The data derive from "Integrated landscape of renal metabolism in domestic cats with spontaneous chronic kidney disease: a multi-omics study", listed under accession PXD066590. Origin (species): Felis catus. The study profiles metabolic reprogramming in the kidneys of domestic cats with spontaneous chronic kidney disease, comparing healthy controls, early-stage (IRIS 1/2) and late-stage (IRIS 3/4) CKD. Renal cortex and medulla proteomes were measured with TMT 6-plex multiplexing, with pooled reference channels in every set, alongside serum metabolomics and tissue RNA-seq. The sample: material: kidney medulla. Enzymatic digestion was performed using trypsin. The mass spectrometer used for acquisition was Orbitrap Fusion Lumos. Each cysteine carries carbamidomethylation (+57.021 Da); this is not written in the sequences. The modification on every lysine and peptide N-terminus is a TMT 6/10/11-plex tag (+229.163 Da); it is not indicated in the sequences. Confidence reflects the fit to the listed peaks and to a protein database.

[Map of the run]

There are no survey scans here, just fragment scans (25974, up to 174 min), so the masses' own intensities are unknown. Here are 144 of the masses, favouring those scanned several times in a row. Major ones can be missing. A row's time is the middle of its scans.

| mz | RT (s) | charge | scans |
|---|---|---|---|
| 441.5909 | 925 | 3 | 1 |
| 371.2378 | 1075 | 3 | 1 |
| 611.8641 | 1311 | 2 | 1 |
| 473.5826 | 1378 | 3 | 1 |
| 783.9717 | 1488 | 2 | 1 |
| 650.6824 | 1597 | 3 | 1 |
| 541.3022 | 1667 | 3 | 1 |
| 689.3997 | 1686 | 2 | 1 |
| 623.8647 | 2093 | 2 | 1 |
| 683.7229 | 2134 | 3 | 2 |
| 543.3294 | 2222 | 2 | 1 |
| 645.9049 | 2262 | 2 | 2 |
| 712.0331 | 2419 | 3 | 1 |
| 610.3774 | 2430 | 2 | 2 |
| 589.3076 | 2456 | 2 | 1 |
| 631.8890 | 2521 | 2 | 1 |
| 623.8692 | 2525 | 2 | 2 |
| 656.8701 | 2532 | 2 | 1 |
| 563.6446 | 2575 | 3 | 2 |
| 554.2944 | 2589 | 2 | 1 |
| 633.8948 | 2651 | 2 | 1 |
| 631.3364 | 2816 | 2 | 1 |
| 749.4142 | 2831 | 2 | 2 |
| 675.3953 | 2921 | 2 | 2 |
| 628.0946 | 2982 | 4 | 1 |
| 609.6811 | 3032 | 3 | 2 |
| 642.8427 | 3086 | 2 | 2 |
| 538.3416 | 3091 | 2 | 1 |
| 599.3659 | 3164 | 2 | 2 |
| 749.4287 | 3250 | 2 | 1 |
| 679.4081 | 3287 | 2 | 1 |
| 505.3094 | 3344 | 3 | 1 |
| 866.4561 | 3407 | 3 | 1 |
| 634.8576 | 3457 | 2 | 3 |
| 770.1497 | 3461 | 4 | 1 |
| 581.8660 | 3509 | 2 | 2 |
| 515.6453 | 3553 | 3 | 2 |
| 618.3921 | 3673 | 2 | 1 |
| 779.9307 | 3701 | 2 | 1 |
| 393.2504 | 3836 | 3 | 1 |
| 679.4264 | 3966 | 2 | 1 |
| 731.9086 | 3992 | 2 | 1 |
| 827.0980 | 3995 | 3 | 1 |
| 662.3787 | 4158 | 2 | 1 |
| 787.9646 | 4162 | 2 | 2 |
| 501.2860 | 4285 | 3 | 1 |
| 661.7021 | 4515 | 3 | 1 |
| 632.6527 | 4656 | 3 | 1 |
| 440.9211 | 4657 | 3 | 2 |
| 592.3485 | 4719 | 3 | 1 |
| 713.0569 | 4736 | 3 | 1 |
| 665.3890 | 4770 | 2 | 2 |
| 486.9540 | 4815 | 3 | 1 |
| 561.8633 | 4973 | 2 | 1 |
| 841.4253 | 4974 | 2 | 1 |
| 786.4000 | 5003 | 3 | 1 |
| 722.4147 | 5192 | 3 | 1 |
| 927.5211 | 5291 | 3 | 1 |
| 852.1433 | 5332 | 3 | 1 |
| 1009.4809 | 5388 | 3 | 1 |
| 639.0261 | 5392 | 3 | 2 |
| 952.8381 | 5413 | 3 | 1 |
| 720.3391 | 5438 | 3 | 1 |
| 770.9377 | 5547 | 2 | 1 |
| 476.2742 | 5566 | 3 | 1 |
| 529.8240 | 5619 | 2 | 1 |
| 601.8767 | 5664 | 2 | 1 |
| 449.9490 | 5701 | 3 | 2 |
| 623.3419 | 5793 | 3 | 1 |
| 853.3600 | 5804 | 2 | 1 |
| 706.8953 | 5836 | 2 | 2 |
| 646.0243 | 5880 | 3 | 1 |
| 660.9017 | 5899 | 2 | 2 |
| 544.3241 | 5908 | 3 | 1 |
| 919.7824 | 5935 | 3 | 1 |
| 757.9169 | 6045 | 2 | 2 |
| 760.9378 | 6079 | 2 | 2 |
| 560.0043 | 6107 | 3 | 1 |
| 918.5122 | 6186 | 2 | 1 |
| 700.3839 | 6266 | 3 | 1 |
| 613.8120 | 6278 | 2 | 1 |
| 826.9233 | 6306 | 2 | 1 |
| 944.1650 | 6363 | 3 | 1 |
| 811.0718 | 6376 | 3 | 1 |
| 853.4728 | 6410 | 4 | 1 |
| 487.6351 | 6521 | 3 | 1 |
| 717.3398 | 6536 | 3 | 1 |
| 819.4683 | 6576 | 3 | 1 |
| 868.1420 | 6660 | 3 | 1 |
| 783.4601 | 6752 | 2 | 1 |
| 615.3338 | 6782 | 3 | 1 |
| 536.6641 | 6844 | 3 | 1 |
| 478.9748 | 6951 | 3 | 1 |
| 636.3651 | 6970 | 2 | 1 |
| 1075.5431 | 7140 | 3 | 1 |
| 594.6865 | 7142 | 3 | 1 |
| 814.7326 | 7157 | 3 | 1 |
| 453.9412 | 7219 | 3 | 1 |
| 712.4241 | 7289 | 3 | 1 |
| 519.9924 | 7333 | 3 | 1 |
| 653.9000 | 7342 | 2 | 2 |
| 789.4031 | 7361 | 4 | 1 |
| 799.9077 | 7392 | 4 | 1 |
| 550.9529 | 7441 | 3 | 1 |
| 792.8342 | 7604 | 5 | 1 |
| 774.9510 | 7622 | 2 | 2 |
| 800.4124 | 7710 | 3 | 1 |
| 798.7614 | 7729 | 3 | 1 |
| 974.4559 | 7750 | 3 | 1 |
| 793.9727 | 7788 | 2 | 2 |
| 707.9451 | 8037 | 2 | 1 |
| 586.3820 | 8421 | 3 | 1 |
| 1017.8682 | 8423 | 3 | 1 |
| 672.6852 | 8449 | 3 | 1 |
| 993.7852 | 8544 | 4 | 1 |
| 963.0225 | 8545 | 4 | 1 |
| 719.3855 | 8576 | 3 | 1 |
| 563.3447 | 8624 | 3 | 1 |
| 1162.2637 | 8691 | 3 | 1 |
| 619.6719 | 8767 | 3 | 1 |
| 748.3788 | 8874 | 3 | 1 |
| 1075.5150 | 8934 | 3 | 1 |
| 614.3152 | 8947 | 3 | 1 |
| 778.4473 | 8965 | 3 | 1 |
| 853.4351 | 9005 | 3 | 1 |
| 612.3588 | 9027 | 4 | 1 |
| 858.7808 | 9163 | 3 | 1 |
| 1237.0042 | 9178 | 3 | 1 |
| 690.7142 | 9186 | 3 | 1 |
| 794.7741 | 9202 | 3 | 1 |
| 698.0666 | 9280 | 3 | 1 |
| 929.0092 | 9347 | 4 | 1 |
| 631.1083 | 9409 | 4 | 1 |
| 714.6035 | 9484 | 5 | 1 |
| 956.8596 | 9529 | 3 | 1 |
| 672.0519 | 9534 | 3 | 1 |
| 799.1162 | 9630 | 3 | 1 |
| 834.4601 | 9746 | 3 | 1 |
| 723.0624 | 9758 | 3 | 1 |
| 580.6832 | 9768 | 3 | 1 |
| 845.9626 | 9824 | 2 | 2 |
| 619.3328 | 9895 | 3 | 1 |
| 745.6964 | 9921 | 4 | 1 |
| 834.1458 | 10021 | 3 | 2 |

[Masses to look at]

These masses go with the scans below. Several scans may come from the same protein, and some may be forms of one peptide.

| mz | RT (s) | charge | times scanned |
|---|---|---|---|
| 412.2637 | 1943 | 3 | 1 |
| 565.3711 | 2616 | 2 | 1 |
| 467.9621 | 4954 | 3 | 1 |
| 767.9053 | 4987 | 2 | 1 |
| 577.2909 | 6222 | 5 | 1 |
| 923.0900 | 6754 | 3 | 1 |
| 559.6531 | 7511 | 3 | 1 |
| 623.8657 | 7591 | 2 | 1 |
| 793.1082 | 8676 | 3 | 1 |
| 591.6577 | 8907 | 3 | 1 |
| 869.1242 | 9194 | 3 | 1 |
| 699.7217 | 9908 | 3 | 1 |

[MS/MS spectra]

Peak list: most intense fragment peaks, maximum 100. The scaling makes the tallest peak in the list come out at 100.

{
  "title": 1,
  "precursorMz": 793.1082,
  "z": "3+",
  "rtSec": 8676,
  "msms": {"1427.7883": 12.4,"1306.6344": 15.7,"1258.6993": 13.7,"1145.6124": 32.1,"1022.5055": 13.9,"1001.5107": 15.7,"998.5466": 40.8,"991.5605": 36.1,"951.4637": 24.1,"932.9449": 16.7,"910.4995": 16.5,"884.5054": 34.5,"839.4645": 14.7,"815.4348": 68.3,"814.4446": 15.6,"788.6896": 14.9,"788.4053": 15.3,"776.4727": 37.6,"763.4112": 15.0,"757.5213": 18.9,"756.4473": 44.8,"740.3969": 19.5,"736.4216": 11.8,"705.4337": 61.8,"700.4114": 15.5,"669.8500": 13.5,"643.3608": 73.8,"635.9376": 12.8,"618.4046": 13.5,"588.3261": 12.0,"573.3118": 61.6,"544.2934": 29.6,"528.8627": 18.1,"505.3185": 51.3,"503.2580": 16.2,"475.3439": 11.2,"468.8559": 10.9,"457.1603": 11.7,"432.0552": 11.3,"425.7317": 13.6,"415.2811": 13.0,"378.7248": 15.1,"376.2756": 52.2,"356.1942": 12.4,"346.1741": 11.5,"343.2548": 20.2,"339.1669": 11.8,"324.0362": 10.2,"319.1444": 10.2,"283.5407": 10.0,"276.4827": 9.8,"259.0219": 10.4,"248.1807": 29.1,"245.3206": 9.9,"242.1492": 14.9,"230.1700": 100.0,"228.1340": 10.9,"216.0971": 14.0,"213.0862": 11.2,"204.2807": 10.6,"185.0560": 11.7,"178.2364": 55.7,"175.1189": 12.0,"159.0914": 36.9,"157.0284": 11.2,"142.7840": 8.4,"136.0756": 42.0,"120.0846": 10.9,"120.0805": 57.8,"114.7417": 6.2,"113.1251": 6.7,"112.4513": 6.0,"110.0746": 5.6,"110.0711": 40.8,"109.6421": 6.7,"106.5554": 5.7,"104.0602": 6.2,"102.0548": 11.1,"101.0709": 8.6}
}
Best candidate: ANEVLQNFLQSQASIEK
Estimated confidence: secure
Other contenders: none in contention
Assigned peaks:
| m/z | ion |
|---|---|
| 230.1700 | cleaved tag |
| 643.3608 | b4 |
| 705.4337 | y4 |
| 120.0805 | immonium F |
| 376.2756 | y1 |
| 505.3185 | y2 |
| 756.4473 | b5 |
| 998.5466 | b7 |
| 776.4727 | y5 |
| 991.5605 | y7 |
| 884.5054 | b6 |
| 1145.6124 | b8 |
| 544.2934 | b3 |
| 503.2580 | internal LQNF |
| 1258.6993 | b9 |
| 618.4046 | y3 |
| 356.1942 | internal LQN |
| 102.0548 | immonium E |
| 101.0709 | immonium Q |

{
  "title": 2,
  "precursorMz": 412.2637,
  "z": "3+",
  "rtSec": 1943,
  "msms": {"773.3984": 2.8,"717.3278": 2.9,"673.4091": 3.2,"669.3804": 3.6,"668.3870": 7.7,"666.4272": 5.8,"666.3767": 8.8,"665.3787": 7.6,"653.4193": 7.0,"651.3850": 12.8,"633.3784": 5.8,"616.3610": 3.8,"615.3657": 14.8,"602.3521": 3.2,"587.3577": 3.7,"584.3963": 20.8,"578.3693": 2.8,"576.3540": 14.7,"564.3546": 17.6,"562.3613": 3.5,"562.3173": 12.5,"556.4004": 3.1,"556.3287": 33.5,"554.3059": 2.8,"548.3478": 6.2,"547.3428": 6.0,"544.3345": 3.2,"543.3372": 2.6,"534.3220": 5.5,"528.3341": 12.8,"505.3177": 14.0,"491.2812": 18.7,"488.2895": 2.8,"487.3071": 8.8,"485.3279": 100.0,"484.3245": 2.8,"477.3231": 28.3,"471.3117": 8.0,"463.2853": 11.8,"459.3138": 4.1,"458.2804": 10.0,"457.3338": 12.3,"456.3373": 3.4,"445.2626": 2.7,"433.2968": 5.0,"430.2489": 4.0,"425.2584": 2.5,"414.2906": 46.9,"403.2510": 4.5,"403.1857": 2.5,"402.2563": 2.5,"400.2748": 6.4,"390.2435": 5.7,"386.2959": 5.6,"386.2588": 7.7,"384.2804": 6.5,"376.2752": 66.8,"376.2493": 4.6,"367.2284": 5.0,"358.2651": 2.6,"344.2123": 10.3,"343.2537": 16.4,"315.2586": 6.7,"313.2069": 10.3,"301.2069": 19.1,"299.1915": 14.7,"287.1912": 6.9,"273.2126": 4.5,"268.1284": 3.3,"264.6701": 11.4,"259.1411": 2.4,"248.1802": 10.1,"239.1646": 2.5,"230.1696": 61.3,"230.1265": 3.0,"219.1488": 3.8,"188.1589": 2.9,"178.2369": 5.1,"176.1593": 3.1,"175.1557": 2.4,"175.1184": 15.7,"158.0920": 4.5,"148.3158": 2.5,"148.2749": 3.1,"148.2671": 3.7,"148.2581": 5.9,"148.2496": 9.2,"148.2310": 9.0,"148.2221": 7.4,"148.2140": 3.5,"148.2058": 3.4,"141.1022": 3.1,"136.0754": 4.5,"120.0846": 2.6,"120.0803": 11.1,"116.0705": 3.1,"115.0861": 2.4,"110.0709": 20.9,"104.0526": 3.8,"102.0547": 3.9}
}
Best candidate: ALAVSSTK
Estimated confidence: secure
Other contenders: none in contention
Assigned peaks:
| m/z | ion |
|---|---|
| 485.3279 | b3 |
| 376.2752 | y1 |
| 230.1696 | cleaved tag |
| 414.2906 | b2 |
| 477.3231 | y2 |
| 584.3963 | b4 |
| 301.2069 | b1 |
| 564.3546 | y3 |
| 651.3850 | y4 |
| 457.3338 | a3 |
| 653.4193 | b5-H2O |
| 633.3784 | y4-H2O |
| 386.2959 | a2 |
| 273.2126 | a1 |
| 459.3138 | y2-H2O |
| 556.4004 | a4 |
| 358.2651 | y1-H2O |
| 239.1646 | y2++ |

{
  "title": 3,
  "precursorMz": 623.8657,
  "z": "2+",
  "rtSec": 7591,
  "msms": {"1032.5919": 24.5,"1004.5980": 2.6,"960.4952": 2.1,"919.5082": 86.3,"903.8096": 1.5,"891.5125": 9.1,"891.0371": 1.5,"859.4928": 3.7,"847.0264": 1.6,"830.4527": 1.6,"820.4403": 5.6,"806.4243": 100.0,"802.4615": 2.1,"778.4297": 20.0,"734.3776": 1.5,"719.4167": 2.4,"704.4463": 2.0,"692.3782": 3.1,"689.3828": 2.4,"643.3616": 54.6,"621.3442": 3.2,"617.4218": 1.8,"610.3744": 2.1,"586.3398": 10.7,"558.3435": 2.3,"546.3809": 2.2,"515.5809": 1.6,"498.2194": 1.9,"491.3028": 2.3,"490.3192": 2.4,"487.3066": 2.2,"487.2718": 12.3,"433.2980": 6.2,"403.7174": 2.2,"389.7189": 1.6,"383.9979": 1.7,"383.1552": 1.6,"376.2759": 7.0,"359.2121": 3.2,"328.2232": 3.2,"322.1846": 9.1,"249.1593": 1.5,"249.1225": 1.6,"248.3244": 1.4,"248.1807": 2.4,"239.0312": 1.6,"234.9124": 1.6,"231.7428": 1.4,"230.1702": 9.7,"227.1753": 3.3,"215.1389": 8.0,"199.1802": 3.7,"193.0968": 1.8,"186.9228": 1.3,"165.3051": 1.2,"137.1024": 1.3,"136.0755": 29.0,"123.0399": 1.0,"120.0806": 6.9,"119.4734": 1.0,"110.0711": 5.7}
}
Best candidate: ASGTPMPK
Estimated confidence: uncertain
Other contenders: none in contention
Assigned peaks:
| m/z | ion |
|---|---|
| 643.3616 | b5 |
| 230.1702 | cleaved tag |
| 376.2759 | y1 |
| 859.4928 | y6 |
| 802.4615 | y5 |

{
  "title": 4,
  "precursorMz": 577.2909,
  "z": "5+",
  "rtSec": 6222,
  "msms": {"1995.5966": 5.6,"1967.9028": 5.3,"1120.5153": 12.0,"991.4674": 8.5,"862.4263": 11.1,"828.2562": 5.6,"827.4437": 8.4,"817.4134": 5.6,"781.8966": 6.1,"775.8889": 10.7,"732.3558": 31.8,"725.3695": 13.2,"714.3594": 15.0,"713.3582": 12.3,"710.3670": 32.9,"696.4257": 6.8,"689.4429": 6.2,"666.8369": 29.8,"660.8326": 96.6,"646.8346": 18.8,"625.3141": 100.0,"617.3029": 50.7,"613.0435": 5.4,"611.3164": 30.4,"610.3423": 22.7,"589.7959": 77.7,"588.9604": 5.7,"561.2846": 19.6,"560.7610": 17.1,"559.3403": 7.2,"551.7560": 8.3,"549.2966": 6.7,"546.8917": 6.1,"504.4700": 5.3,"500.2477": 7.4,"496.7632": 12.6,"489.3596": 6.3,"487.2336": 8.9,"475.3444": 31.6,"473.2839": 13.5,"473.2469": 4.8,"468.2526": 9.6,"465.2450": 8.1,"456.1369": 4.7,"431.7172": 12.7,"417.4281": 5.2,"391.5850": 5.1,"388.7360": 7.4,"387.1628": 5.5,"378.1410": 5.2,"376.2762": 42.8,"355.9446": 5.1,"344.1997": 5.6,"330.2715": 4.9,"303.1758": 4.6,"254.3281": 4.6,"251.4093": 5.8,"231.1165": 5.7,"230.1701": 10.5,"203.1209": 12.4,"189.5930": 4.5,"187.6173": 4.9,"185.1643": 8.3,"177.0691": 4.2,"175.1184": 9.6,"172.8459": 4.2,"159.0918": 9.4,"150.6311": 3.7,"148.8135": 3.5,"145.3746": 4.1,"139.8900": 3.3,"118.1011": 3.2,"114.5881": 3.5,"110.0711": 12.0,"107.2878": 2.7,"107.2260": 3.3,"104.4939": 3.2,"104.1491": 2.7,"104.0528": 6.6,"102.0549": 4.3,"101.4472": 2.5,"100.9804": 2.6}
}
Best candidate: RDGFVMGEGAAVMVLEEHDHAVQR
Estimated confidence: secure
Other contenders: none in contention
Assigned peaks:
| m/z | ion |
|---|---|
| 625.3141 | b10++ |
| 660.8326 | b11++ |
| 589.7959 | b9++ |
| 617.3029 | y10++ |
| 710.3670 | b12++ |
| 732.3558 | y12++ |
| 666.8369 | y11++ |
| 610.3423 | y5 |
| 561.2846 | b8++ |
| 560.7610 | y9++ |
| 473.2839 | y4 |
| 725.3695 | y6 |
| 431.7172 | y7++ |
| 496.7632 | b7++ |
| 203.1209 | internal VM-CO |
| 1120.5153 | y9 |
| 110.0711 | immonium H |
| 862.4263 | y7 |
| 775.8889 | b13++ |
| 230.1701 | cleaved tag |
| 468.2526 | b6++ |
| 175.1184 | y1 |
| 487.2336 | y8-H2O++ |
| 991.4674 | y8 |
| 551.7560 | y9-H2O++ |
| 104.0528 | immonium M |
| 781.8966 | y13++ |
| 231.1165 | internal VM |
| 817.4134 | y14++ |
| 344.1997 | internal MVL |
| 473.2469 | internal MVLE |
| 303.1758 | y2 |
| 102.0549 | immonium E |

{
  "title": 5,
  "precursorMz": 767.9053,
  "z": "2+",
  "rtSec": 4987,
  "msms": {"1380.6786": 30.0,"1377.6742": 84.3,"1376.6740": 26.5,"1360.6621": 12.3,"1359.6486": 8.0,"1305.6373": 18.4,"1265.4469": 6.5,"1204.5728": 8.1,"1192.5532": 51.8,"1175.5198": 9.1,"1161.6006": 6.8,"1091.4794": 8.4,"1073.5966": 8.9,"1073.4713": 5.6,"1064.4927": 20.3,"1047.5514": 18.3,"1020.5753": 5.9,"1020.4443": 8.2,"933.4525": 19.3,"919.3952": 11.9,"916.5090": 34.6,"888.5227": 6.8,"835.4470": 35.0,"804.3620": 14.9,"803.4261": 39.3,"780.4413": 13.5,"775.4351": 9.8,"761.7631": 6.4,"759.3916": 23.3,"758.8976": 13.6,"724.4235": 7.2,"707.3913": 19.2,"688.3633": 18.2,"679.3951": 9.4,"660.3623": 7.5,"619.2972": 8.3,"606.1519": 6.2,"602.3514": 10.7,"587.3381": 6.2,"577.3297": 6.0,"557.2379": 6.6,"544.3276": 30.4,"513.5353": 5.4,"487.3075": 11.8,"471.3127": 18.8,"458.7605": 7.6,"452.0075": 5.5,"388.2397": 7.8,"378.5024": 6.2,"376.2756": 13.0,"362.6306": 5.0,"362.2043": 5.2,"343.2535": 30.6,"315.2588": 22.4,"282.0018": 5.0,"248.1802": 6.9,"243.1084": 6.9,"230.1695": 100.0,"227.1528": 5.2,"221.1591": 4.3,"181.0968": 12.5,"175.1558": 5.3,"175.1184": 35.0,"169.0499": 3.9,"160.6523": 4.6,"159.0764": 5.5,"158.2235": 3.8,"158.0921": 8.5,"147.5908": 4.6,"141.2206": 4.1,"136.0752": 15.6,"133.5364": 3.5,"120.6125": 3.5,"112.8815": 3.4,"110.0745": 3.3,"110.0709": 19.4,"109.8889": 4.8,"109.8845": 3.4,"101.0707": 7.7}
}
Best candidate: IQMSNLMNQAR
Estimated confidence: secure
Other contenders: none in contention
Assigned peaks:
| m/z | ion |
|---|---|
| 230.1695 | cleaved tag |
| 1192.5532 | y10 |
| 803.4261 | b5 |
| 175.1184 | y1 |
| 916.5090 | b6 |
| 343.2535 | b1 |
| 759.3916 | precursor-NH3++ |
| 315.2588 | a1 |
| 1064.4927 | y9 |
| 933.4525 | y8 |
| 471.3127 | b2 |
| 1047.5514 | b7 |
| 758.8976 | precursor-H2O++ |
| 602.3514 | b3 |
| 775.4351 | a5 |
| 1175.5198 | y10-NH3 |
| 158.0921 | y1-NH3 |
| 619.2972 | y5 |
| 101.0707 | immonium Q |
| 1161.6006 | b8 |

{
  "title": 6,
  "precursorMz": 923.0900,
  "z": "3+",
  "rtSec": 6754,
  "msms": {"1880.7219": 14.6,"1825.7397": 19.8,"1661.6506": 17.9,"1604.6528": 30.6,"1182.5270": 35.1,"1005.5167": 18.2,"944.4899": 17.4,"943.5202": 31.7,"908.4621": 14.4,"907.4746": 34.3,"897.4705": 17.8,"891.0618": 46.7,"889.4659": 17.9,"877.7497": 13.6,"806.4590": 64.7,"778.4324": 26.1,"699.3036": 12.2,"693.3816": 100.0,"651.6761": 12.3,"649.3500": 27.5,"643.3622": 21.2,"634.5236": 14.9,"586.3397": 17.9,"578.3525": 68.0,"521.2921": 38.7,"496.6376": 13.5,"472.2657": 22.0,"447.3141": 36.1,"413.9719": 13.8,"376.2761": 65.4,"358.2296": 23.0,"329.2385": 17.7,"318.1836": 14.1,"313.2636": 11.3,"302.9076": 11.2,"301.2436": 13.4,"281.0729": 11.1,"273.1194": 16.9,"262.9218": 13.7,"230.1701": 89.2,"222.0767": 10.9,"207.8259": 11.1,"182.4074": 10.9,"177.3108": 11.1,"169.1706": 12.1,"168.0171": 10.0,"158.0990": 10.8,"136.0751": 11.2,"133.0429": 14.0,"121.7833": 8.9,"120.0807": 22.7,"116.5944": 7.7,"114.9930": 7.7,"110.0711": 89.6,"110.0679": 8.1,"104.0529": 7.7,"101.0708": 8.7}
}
Best candidate: VQEGYTCDCFDGYHLDMAK
Estimated confidence: secure
Other contenders: none in contention
Assigned peaks:
| m/z | ion |
|---|---|
| 693.3816 | y4 |
| 110.0711 | immonium H |
| 230.1701 | cleaved tag |
| 578.3525 | y3 |
| 376.2761 | y1 |
| 806.4590 | y5 |
| 447.3141 | y2 |
| 1182.5270 | b8 |
| 907.4746 | b6 |
| 943.5202 | y6 |
| 1604.6528 | b11 |
| 120.0807 | immonium F |
| 472.2657 | y6++ |
| 643.3622 | b4 |
| 889.4659 | b6-H2O |
| 586.3397 | b3 |
| 329.2385 | b1 |
| 133.0429 | immonium C(cam) |
| 301.2436 | a1 |
| 136.0751 | immonium Y |
| 101.0708 | immonium Q |
| 104.0529 | immonium M |

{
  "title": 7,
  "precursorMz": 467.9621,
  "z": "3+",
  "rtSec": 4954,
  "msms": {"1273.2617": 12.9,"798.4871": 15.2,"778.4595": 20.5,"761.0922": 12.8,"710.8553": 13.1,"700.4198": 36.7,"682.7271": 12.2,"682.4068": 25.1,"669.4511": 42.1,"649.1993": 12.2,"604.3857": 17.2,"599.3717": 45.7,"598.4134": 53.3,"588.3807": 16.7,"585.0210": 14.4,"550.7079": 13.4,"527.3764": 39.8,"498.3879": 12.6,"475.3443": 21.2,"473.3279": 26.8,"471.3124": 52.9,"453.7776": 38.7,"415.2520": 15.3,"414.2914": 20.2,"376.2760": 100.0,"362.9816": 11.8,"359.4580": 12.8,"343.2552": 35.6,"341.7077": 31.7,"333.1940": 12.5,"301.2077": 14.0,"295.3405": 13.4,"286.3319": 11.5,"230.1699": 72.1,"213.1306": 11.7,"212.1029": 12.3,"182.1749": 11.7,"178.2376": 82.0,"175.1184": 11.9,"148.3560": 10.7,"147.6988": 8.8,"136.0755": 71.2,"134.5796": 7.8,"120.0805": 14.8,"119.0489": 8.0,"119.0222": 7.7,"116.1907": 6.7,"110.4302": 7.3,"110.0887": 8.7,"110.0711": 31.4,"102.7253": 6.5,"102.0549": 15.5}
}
Best candidate: ALLAAEEVK
Estimated confidence: secure
Other contenders: none in contention
Assigned peaks:
| m/z | ion |
|---|---|
| 376.2760 | y1 |
| 230.1699 | cleaved tag |
| 598.4134 | b4 |
| 669.4511 | b5 |
| 527.3764 | b3 |
| 475.3443 | y2 |
| 414.2914 | b2 |
| 604.3857 | y3 |
| 102.0549 | immonium E |
| 798.4871 | b6 |
| 301.2077 | b1 |

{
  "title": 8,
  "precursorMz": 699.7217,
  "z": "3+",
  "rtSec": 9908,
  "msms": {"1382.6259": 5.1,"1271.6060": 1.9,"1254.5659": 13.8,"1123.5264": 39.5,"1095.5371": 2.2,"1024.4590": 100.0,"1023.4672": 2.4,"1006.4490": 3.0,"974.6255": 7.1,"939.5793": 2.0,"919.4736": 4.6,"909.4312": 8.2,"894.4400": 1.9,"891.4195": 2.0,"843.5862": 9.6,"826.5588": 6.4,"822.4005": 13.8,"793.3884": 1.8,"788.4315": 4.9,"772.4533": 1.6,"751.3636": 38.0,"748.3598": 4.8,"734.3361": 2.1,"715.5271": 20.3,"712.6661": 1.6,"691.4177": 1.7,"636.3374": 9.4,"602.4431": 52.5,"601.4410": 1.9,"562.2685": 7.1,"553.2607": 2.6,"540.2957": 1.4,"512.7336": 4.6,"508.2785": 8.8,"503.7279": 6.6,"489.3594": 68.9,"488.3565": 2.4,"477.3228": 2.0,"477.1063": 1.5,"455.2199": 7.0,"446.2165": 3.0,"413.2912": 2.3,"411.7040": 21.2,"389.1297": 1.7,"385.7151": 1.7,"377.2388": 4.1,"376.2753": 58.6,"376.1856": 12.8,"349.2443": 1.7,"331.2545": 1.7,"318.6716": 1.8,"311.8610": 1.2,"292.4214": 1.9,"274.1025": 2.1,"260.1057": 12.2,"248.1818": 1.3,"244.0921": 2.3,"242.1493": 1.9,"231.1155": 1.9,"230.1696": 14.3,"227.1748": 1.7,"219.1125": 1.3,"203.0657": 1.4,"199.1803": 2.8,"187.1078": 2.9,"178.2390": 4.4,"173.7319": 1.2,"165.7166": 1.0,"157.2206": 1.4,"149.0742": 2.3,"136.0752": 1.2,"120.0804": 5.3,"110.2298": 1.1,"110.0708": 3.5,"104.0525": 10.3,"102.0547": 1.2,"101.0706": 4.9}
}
Best candidate: FMQDASDVMQLLLK
Estimated confidence: secure
Other contenders: none in contention
Assigned peaks:
| m/z | ion |
|---|---|
| 1024.4590 | b7 |
| 489.3594 | y2 |
| 376.2753 | y1 |
| 602.4431 | y3 |
| 1123.5264 | b8 |
| 751.3636 | b4 |
| 715.5271 | y4 |
| 230.1696 | cleaved tag |
| 822.4005 | b5 |
| 1254.5659 | b9 |
| 260.1057 | internal MQ |
| 104.0525 | immonium M |
| 843.5862 | y5 |
| 636.3374 | b3 |
| 508.2785 | b2 |
| 909.4312 | b6 |
| 974.6255 | y6 |
| 826.5588 | y5-NH3 |
| 120.0804 | immonium F |
| 1382.6259 | b10 |
| 101.0706 | immonium Q |
| 377.2388 | b1 |
| 1006.4490 | b7-H2O |
| 199.1803 | internal LL-CO |
| 244.0921 | internal QD |
| 1095.5371 | a8 |
| 274.1025 | internal DAS |
| 734.3361 | b4-NH3 |
| 891.4195 | b6-H2O |
| 242.1493 | internal QL |
| 231.1155 | internal VM |
| 389.1297 | internal DASD |
| 227.1748 | internal LL |
| 349.2443 | a1 |
| 203.0657 | internal SD |

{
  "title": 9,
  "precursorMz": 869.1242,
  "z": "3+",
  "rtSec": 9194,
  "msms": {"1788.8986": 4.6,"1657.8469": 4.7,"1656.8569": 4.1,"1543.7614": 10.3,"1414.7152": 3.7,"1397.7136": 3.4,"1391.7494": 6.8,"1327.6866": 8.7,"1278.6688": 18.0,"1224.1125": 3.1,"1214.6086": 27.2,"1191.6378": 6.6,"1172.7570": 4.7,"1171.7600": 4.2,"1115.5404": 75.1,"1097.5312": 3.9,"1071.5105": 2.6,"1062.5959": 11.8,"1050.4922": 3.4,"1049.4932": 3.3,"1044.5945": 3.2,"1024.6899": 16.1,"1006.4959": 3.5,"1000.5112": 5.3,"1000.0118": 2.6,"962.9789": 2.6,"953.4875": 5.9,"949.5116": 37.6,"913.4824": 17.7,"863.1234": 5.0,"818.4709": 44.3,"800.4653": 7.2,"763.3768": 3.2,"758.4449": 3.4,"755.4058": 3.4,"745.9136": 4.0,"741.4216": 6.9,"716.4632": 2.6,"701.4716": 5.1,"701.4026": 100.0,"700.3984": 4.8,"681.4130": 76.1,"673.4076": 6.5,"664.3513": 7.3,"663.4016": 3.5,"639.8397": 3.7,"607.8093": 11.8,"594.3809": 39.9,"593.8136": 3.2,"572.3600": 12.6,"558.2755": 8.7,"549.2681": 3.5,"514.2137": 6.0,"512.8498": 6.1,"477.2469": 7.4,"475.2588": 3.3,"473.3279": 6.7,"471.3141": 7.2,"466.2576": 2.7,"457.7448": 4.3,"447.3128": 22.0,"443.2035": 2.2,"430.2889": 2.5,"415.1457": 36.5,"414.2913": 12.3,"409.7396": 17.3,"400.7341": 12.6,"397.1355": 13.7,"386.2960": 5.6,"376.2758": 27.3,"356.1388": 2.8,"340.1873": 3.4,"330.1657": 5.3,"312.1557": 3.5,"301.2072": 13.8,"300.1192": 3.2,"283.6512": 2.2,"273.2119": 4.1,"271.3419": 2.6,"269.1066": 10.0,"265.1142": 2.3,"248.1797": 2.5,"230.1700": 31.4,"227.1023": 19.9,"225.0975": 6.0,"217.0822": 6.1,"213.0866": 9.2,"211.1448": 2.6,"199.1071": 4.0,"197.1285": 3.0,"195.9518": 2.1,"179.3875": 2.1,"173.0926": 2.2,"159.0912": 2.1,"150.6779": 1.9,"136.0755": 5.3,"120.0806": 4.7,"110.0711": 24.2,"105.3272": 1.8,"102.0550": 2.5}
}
Best candidate: AIGTEPDSDVLSEIMHSFAK
Estimated confidence: secure
Other contenders: none in contention
Assigned peaks:
| m/z | ion |
|---|---|
| 701.4026 | b5 |
| 681.4130 | y4 |
| 1115.5404 | b9 |
| 818.4709 | y5 |
| 594.3809 | y3 |
| 949.5116 | y6 |
| 415.1457 | internal PDSD |
| 230.1700 | cleaved tag |
| 376.2758 | y1 |
| 1214.6086 | b10 |
| 110.0711 | immonium H |
| 447.3128 | y2 |
| 227.1023 | internal EP |
| 1278.6688 | y9 |
| 913.4824 | b7 |
| 409.7396 | y5++ |
| 301.2072 | b1 |
| 572.3600 | b4 |
| 400.7341 | y5-H2O++ |
| 414.2913 | b2 |
| 1062.5959 | y7 |
| 1543.7614 | b13 |
| 269.1066 | internal MH |
| 213.0866 | internal PD |
| 1327.6866 | b11 |
| 471.3141 | b3 |
| 800.4653 | y5-H2O |
| 1391.7494 | y10 |
| 1191.6378 | y8 |
| 673.4076 | a5 |
| 217.0822 | internal SE |
| 225.0975 | internal HS |
| 514.2137 | internal PDSDV |
| 386.2960 | a2 |
| 1000.5112 | b8 |
| 330.1657 | internal LSE |
| 863.1234 | precursor-H2O+++ |
| 120.0806 | immonium F |
| 1657.8469 | b14 isotope |
| 1656.8569 | b14 |
| 273.2119 | a1 |
| 745.9136 | y11++ |
| 199.1071 | internal EP-CO |
| 1097.5312 | b9-H2O |
| 639.8397 | y9++ |
| 1414.7152 | b12 |
| 312.1557 | internal LSE-H2O |
| 1006.4959 | b17++ |
| 663.4016 | y4-H2O |
| 475.2588 | y6++ |
| 300.1192 | internal PDS |
| 1044.5945 | y7-H2O |
| 356.1388 | internal MHS |
| 466.2576 | y6-H2O++ |
| 962.9789 | b16++ |
| 102.0550 | immonium E |
| 430.2889 | y2-NH3 |
| 443.2035 | internal HSFA |

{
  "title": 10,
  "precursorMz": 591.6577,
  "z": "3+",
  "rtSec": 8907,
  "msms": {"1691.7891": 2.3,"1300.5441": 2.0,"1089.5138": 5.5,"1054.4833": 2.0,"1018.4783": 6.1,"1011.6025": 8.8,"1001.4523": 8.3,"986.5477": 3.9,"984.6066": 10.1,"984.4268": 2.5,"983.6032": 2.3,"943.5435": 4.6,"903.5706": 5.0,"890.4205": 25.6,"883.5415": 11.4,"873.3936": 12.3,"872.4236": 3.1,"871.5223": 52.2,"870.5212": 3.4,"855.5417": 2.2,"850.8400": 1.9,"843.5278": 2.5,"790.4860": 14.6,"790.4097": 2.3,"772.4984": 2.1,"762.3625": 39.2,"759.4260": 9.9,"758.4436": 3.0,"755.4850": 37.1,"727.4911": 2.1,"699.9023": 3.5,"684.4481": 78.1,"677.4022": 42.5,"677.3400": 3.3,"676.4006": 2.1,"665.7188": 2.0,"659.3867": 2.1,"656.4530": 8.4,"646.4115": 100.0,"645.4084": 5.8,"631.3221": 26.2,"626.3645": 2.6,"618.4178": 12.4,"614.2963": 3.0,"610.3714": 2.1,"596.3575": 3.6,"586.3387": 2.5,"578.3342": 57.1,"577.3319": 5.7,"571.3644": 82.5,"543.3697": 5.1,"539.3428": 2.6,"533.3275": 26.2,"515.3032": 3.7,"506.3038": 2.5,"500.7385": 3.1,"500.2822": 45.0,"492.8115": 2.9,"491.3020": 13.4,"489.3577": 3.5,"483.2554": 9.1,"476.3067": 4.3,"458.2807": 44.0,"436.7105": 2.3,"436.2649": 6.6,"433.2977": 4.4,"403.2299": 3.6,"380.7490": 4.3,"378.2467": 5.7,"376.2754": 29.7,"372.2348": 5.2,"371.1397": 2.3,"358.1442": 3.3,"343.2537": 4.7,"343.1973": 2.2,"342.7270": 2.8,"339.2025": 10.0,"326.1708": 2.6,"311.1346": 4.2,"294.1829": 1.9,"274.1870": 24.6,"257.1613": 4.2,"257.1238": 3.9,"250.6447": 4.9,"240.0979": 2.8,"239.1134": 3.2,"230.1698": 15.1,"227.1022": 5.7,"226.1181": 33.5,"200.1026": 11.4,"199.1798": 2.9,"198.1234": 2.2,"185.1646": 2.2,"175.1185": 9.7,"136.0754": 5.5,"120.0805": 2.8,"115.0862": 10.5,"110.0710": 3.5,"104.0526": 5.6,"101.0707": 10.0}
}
Best candidate: LDLIAQQMMPEVR
Estimated confidence: secure
Other contenders: none in contention
Assigned peaks:
| m/z | ion |
|---|---|
| 571.3644 | b3 |
| 684.4481 | b4 |
| 500.2822 | y4 |
| 458.2807 | b2 |
| 762.3625 | y6 |
| 755.4850 | b5 |
| 631.3221 | y5 |
| 890.4205 | y7 |
| 274.1870 | y2 |
| 230.1698 | cleaved tag |
| 873.3936 | y7-NH3 |
| 883.5415 | b6 |
| 200.1026 | internal AQ |
| 101.0707 | immonium Q |
| 175.1185 | y1 |
| 483.2554 | y4-NH3 |
| 1011.6025 | b7 |
| 656.4530 | a4 |
| 1001.4523 | y8-NH3 |
| 1018.4783 | y8 |
| 227.1022 | internal PE |
| 104.0526 | immonium M |
| 1089.5138 | y9 |
| 543.3697 | a3 |
| 250.6447 | y4++ |
| 343.2537 | b1 |
| 257.1613 | y2-NH3 |
| 257.1238 | internal QQ |
| 403.2299 | y3 |
| 358.1442 | internal MPE |
| 500.7385 | y8-H2O++ |
| 614.2963 | y5-NH3 |
| 326.1708 | internal PEV |
| 436.7105 | y7-H2O++ |
| 983.6032 | a7 |
| 727.4911 | a5 |
Probably mixed in: FVGIPQLLVSDK, charge 3, m/z 592.03; its peaks: y1 376.2754, b2 476.3067, y2 491.3020, b3 533.3275, y3 578.3342, b4 646.4115, y4 677.4022, y5 790.4860, b6 871.5223, y6 903.5706, b7 984.6066

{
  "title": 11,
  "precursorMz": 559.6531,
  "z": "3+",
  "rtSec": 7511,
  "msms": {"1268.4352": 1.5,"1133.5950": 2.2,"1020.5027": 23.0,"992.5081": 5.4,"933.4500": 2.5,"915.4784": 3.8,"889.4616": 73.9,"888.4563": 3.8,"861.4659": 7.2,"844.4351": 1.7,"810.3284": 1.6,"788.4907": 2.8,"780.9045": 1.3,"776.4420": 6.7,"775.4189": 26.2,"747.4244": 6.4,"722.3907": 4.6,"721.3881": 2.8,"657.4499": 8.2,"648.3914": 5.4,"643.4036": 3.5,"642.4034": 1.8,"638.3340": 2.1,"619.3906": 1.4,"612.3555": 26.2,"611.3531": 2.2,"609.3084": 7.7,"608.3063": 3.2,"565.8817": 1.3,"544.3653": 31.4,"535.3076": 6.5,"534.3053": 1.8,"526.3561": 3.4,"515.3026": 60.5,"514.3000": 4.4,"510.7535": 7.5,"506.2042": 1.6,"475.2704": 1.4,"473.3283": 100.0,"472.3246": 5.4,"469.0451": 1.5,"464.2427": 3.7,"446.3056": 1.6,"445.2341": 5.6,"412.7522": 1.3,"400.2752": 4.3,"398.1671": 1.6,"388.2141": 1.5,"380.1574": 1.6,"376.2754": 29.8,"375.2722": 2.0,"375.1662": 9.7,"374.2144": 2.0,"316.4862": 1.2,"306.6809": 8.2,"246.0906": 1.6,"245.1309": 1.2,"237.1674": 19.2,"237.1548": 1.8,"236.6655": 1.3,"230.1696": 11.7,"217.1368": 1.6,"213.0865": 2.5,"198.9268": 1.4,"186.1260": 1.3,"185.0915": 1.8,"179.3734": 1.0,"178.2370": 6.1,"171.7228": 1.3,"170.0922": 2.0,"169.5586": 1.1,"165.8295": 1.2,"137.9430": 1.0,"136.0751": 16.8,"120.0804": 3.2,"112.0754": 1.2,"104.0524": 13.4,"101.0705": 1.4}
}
Best candidate: GLDPYNMLAPK
Estimated confidence: secure
Other contenders: none in contention
Assigned peaks:
| m/z | ion |
|---|---|
| 473.3283 | y2 |
| 889.4616 | b6 |
| 515.3026 | b3 |
| 544.3653 | y3 |
| 376.2754 | y1 |
| 775.4189 | b5 |
| 612.3555 | b4 |
| 1020.5027 | b7 |
| 237.1674 | y2++ |
| 136.0751 | immonium Y |
| 104.0524 | immonium M |
| 230.1696 | cleaved tag |
| 375.1662 | internal PYN |
| 657.4499 | y4 |
| 861.4659 | a6 |
| 747.4244 | a5 |
| 992.5081 | a7 |
| 400.2752 | b2 |
| 526.3561 | y3-H2O |
| 788.4907 | y5 |
| 213.0865 | internal DP |
| 1133.5950 | b8 |
| 185.0915 | internal DP-CO |
| 217.1368 | internal ML-CO |
| 246.0906 | internal NM |
| 506.2042 | internal PYNM |
| 245.1309 | internal ML |

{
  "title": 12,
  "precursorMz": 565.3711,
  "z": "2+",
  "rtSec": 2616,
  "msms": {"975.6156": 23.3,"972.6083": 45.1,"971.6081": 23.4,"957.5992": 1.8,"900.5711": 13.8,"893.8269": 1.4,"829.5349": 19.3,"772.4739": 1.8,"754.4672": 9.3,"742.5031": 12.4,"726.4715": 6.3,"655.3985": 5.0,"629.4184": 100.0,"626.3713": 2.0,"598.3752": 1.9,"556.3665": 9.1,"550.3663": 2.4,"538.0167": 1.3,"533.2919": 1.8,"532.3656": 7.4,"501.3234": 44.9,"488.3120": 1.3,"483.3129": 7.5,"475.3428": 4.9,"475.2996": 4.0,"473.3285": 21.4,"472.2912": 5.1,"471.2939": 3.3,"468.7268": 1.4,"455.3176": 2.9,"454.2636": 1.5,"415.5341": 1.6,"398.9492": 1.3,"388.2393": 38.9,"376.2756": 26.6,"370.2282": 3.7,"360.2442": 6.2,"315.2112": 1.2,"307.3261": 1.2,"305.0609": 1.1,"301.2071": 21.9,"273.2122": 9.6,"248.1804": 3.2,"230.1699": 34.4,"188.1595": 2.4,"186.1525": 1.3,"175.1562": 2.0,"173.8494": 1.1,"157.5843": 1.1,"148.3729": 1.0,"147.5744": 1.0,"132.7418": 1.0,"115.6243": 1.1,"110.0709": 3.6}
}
Best candidate: ASLPGVK
Estimated confidence: secure
Other contenders: none in contention
Assigned peaks:
| m/z | ion |
|---|---|
| 629.4184 | y4 |
| 501.3234 | b3 |
| 388.2393 | b2 |
| 230.1699 | cleaved tag |
| 376.2756 | y1 |
| 301.2071 | b1 |
| 473.3285 | a3 |
| 829.5349 | y6 |
| 742.5031 | y5 |
| 273.2122 | a1 |
| 754.4672 | b6 |
| 556.3665 | precursor-H2O++ |
| 483.3129 | b3-H2O |
| 532.3656 | y3 |
| 726.4715 | a6 |
| 360.2442 | a2 |
| 655.3985 | b5 |
| 475.3428 | y2 |
| 370.2282 | b2-H2O |
| 598.3752 | b4 |
| 315.2112 | y4++ |

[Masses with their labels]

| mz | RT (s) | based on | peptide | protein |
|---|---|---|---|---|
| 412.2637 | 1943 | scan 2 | ALAVSSTK | OXSM |
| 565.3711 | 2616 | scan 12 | ASLPGVK | EEF1B2 |
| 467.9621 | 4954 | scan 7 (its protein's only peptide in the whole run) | ALLAAEEVK | MIA3 (rests on one peptide) |
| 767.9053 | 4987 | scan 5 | IQMSNLMNQAR | ATP6V1E1 |
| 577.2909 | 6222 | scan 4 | RDGFVMGEGAAVMVLEEHDHAVQR | OXSM |
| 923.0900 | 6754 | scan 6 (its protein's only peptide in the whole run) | VQEGYTCDCFDGYHLDMAK | LTBP1 (rests on one peptide) |
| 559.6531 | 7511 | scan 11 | GLDPYNMLAPK | COX5B |
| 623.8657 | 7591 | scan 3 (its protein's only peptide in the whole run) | ASGTPMPK (only a guess) | CILP2, if the peptide is right (rests on one peptide) |
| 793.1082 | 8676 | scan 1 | ANEVLQNFLQSQASIEK | GBP6 |
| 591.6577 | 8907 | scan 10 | LDLIAQQMMPEVR | ATP6V1E1 |
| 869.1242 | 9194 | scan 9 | AIGTEPDSDVLSEIMHSFAK | IPO5 |
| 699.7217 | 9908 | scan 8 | FMQDASDVMQLLLK | IPO5 |

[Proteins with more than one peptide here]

- Scans 2 and 4: 2 peptides of 3-oxoacyl-[acyl-carrier-protein] synthase, mitochondrial (OXSM, A0ABI7X152). These scans cover residues 272-295 and 374-381 of its 460 residues.
- Scans 5 and 10: 2 peptides of ATPase H+ transporting V1 subunit E1 (ATP6V1E1, A0ABI7Z0R8). These scans cover residues 70-80 and 200-212 of its 226 residues.
- Scans 8 and 9: 2 peptides of Importin N-terminal domain-containing protein (IPO5, A0ABI7YHW3). These scans cover residues 591-604 and 774-793 of its 1115 residues.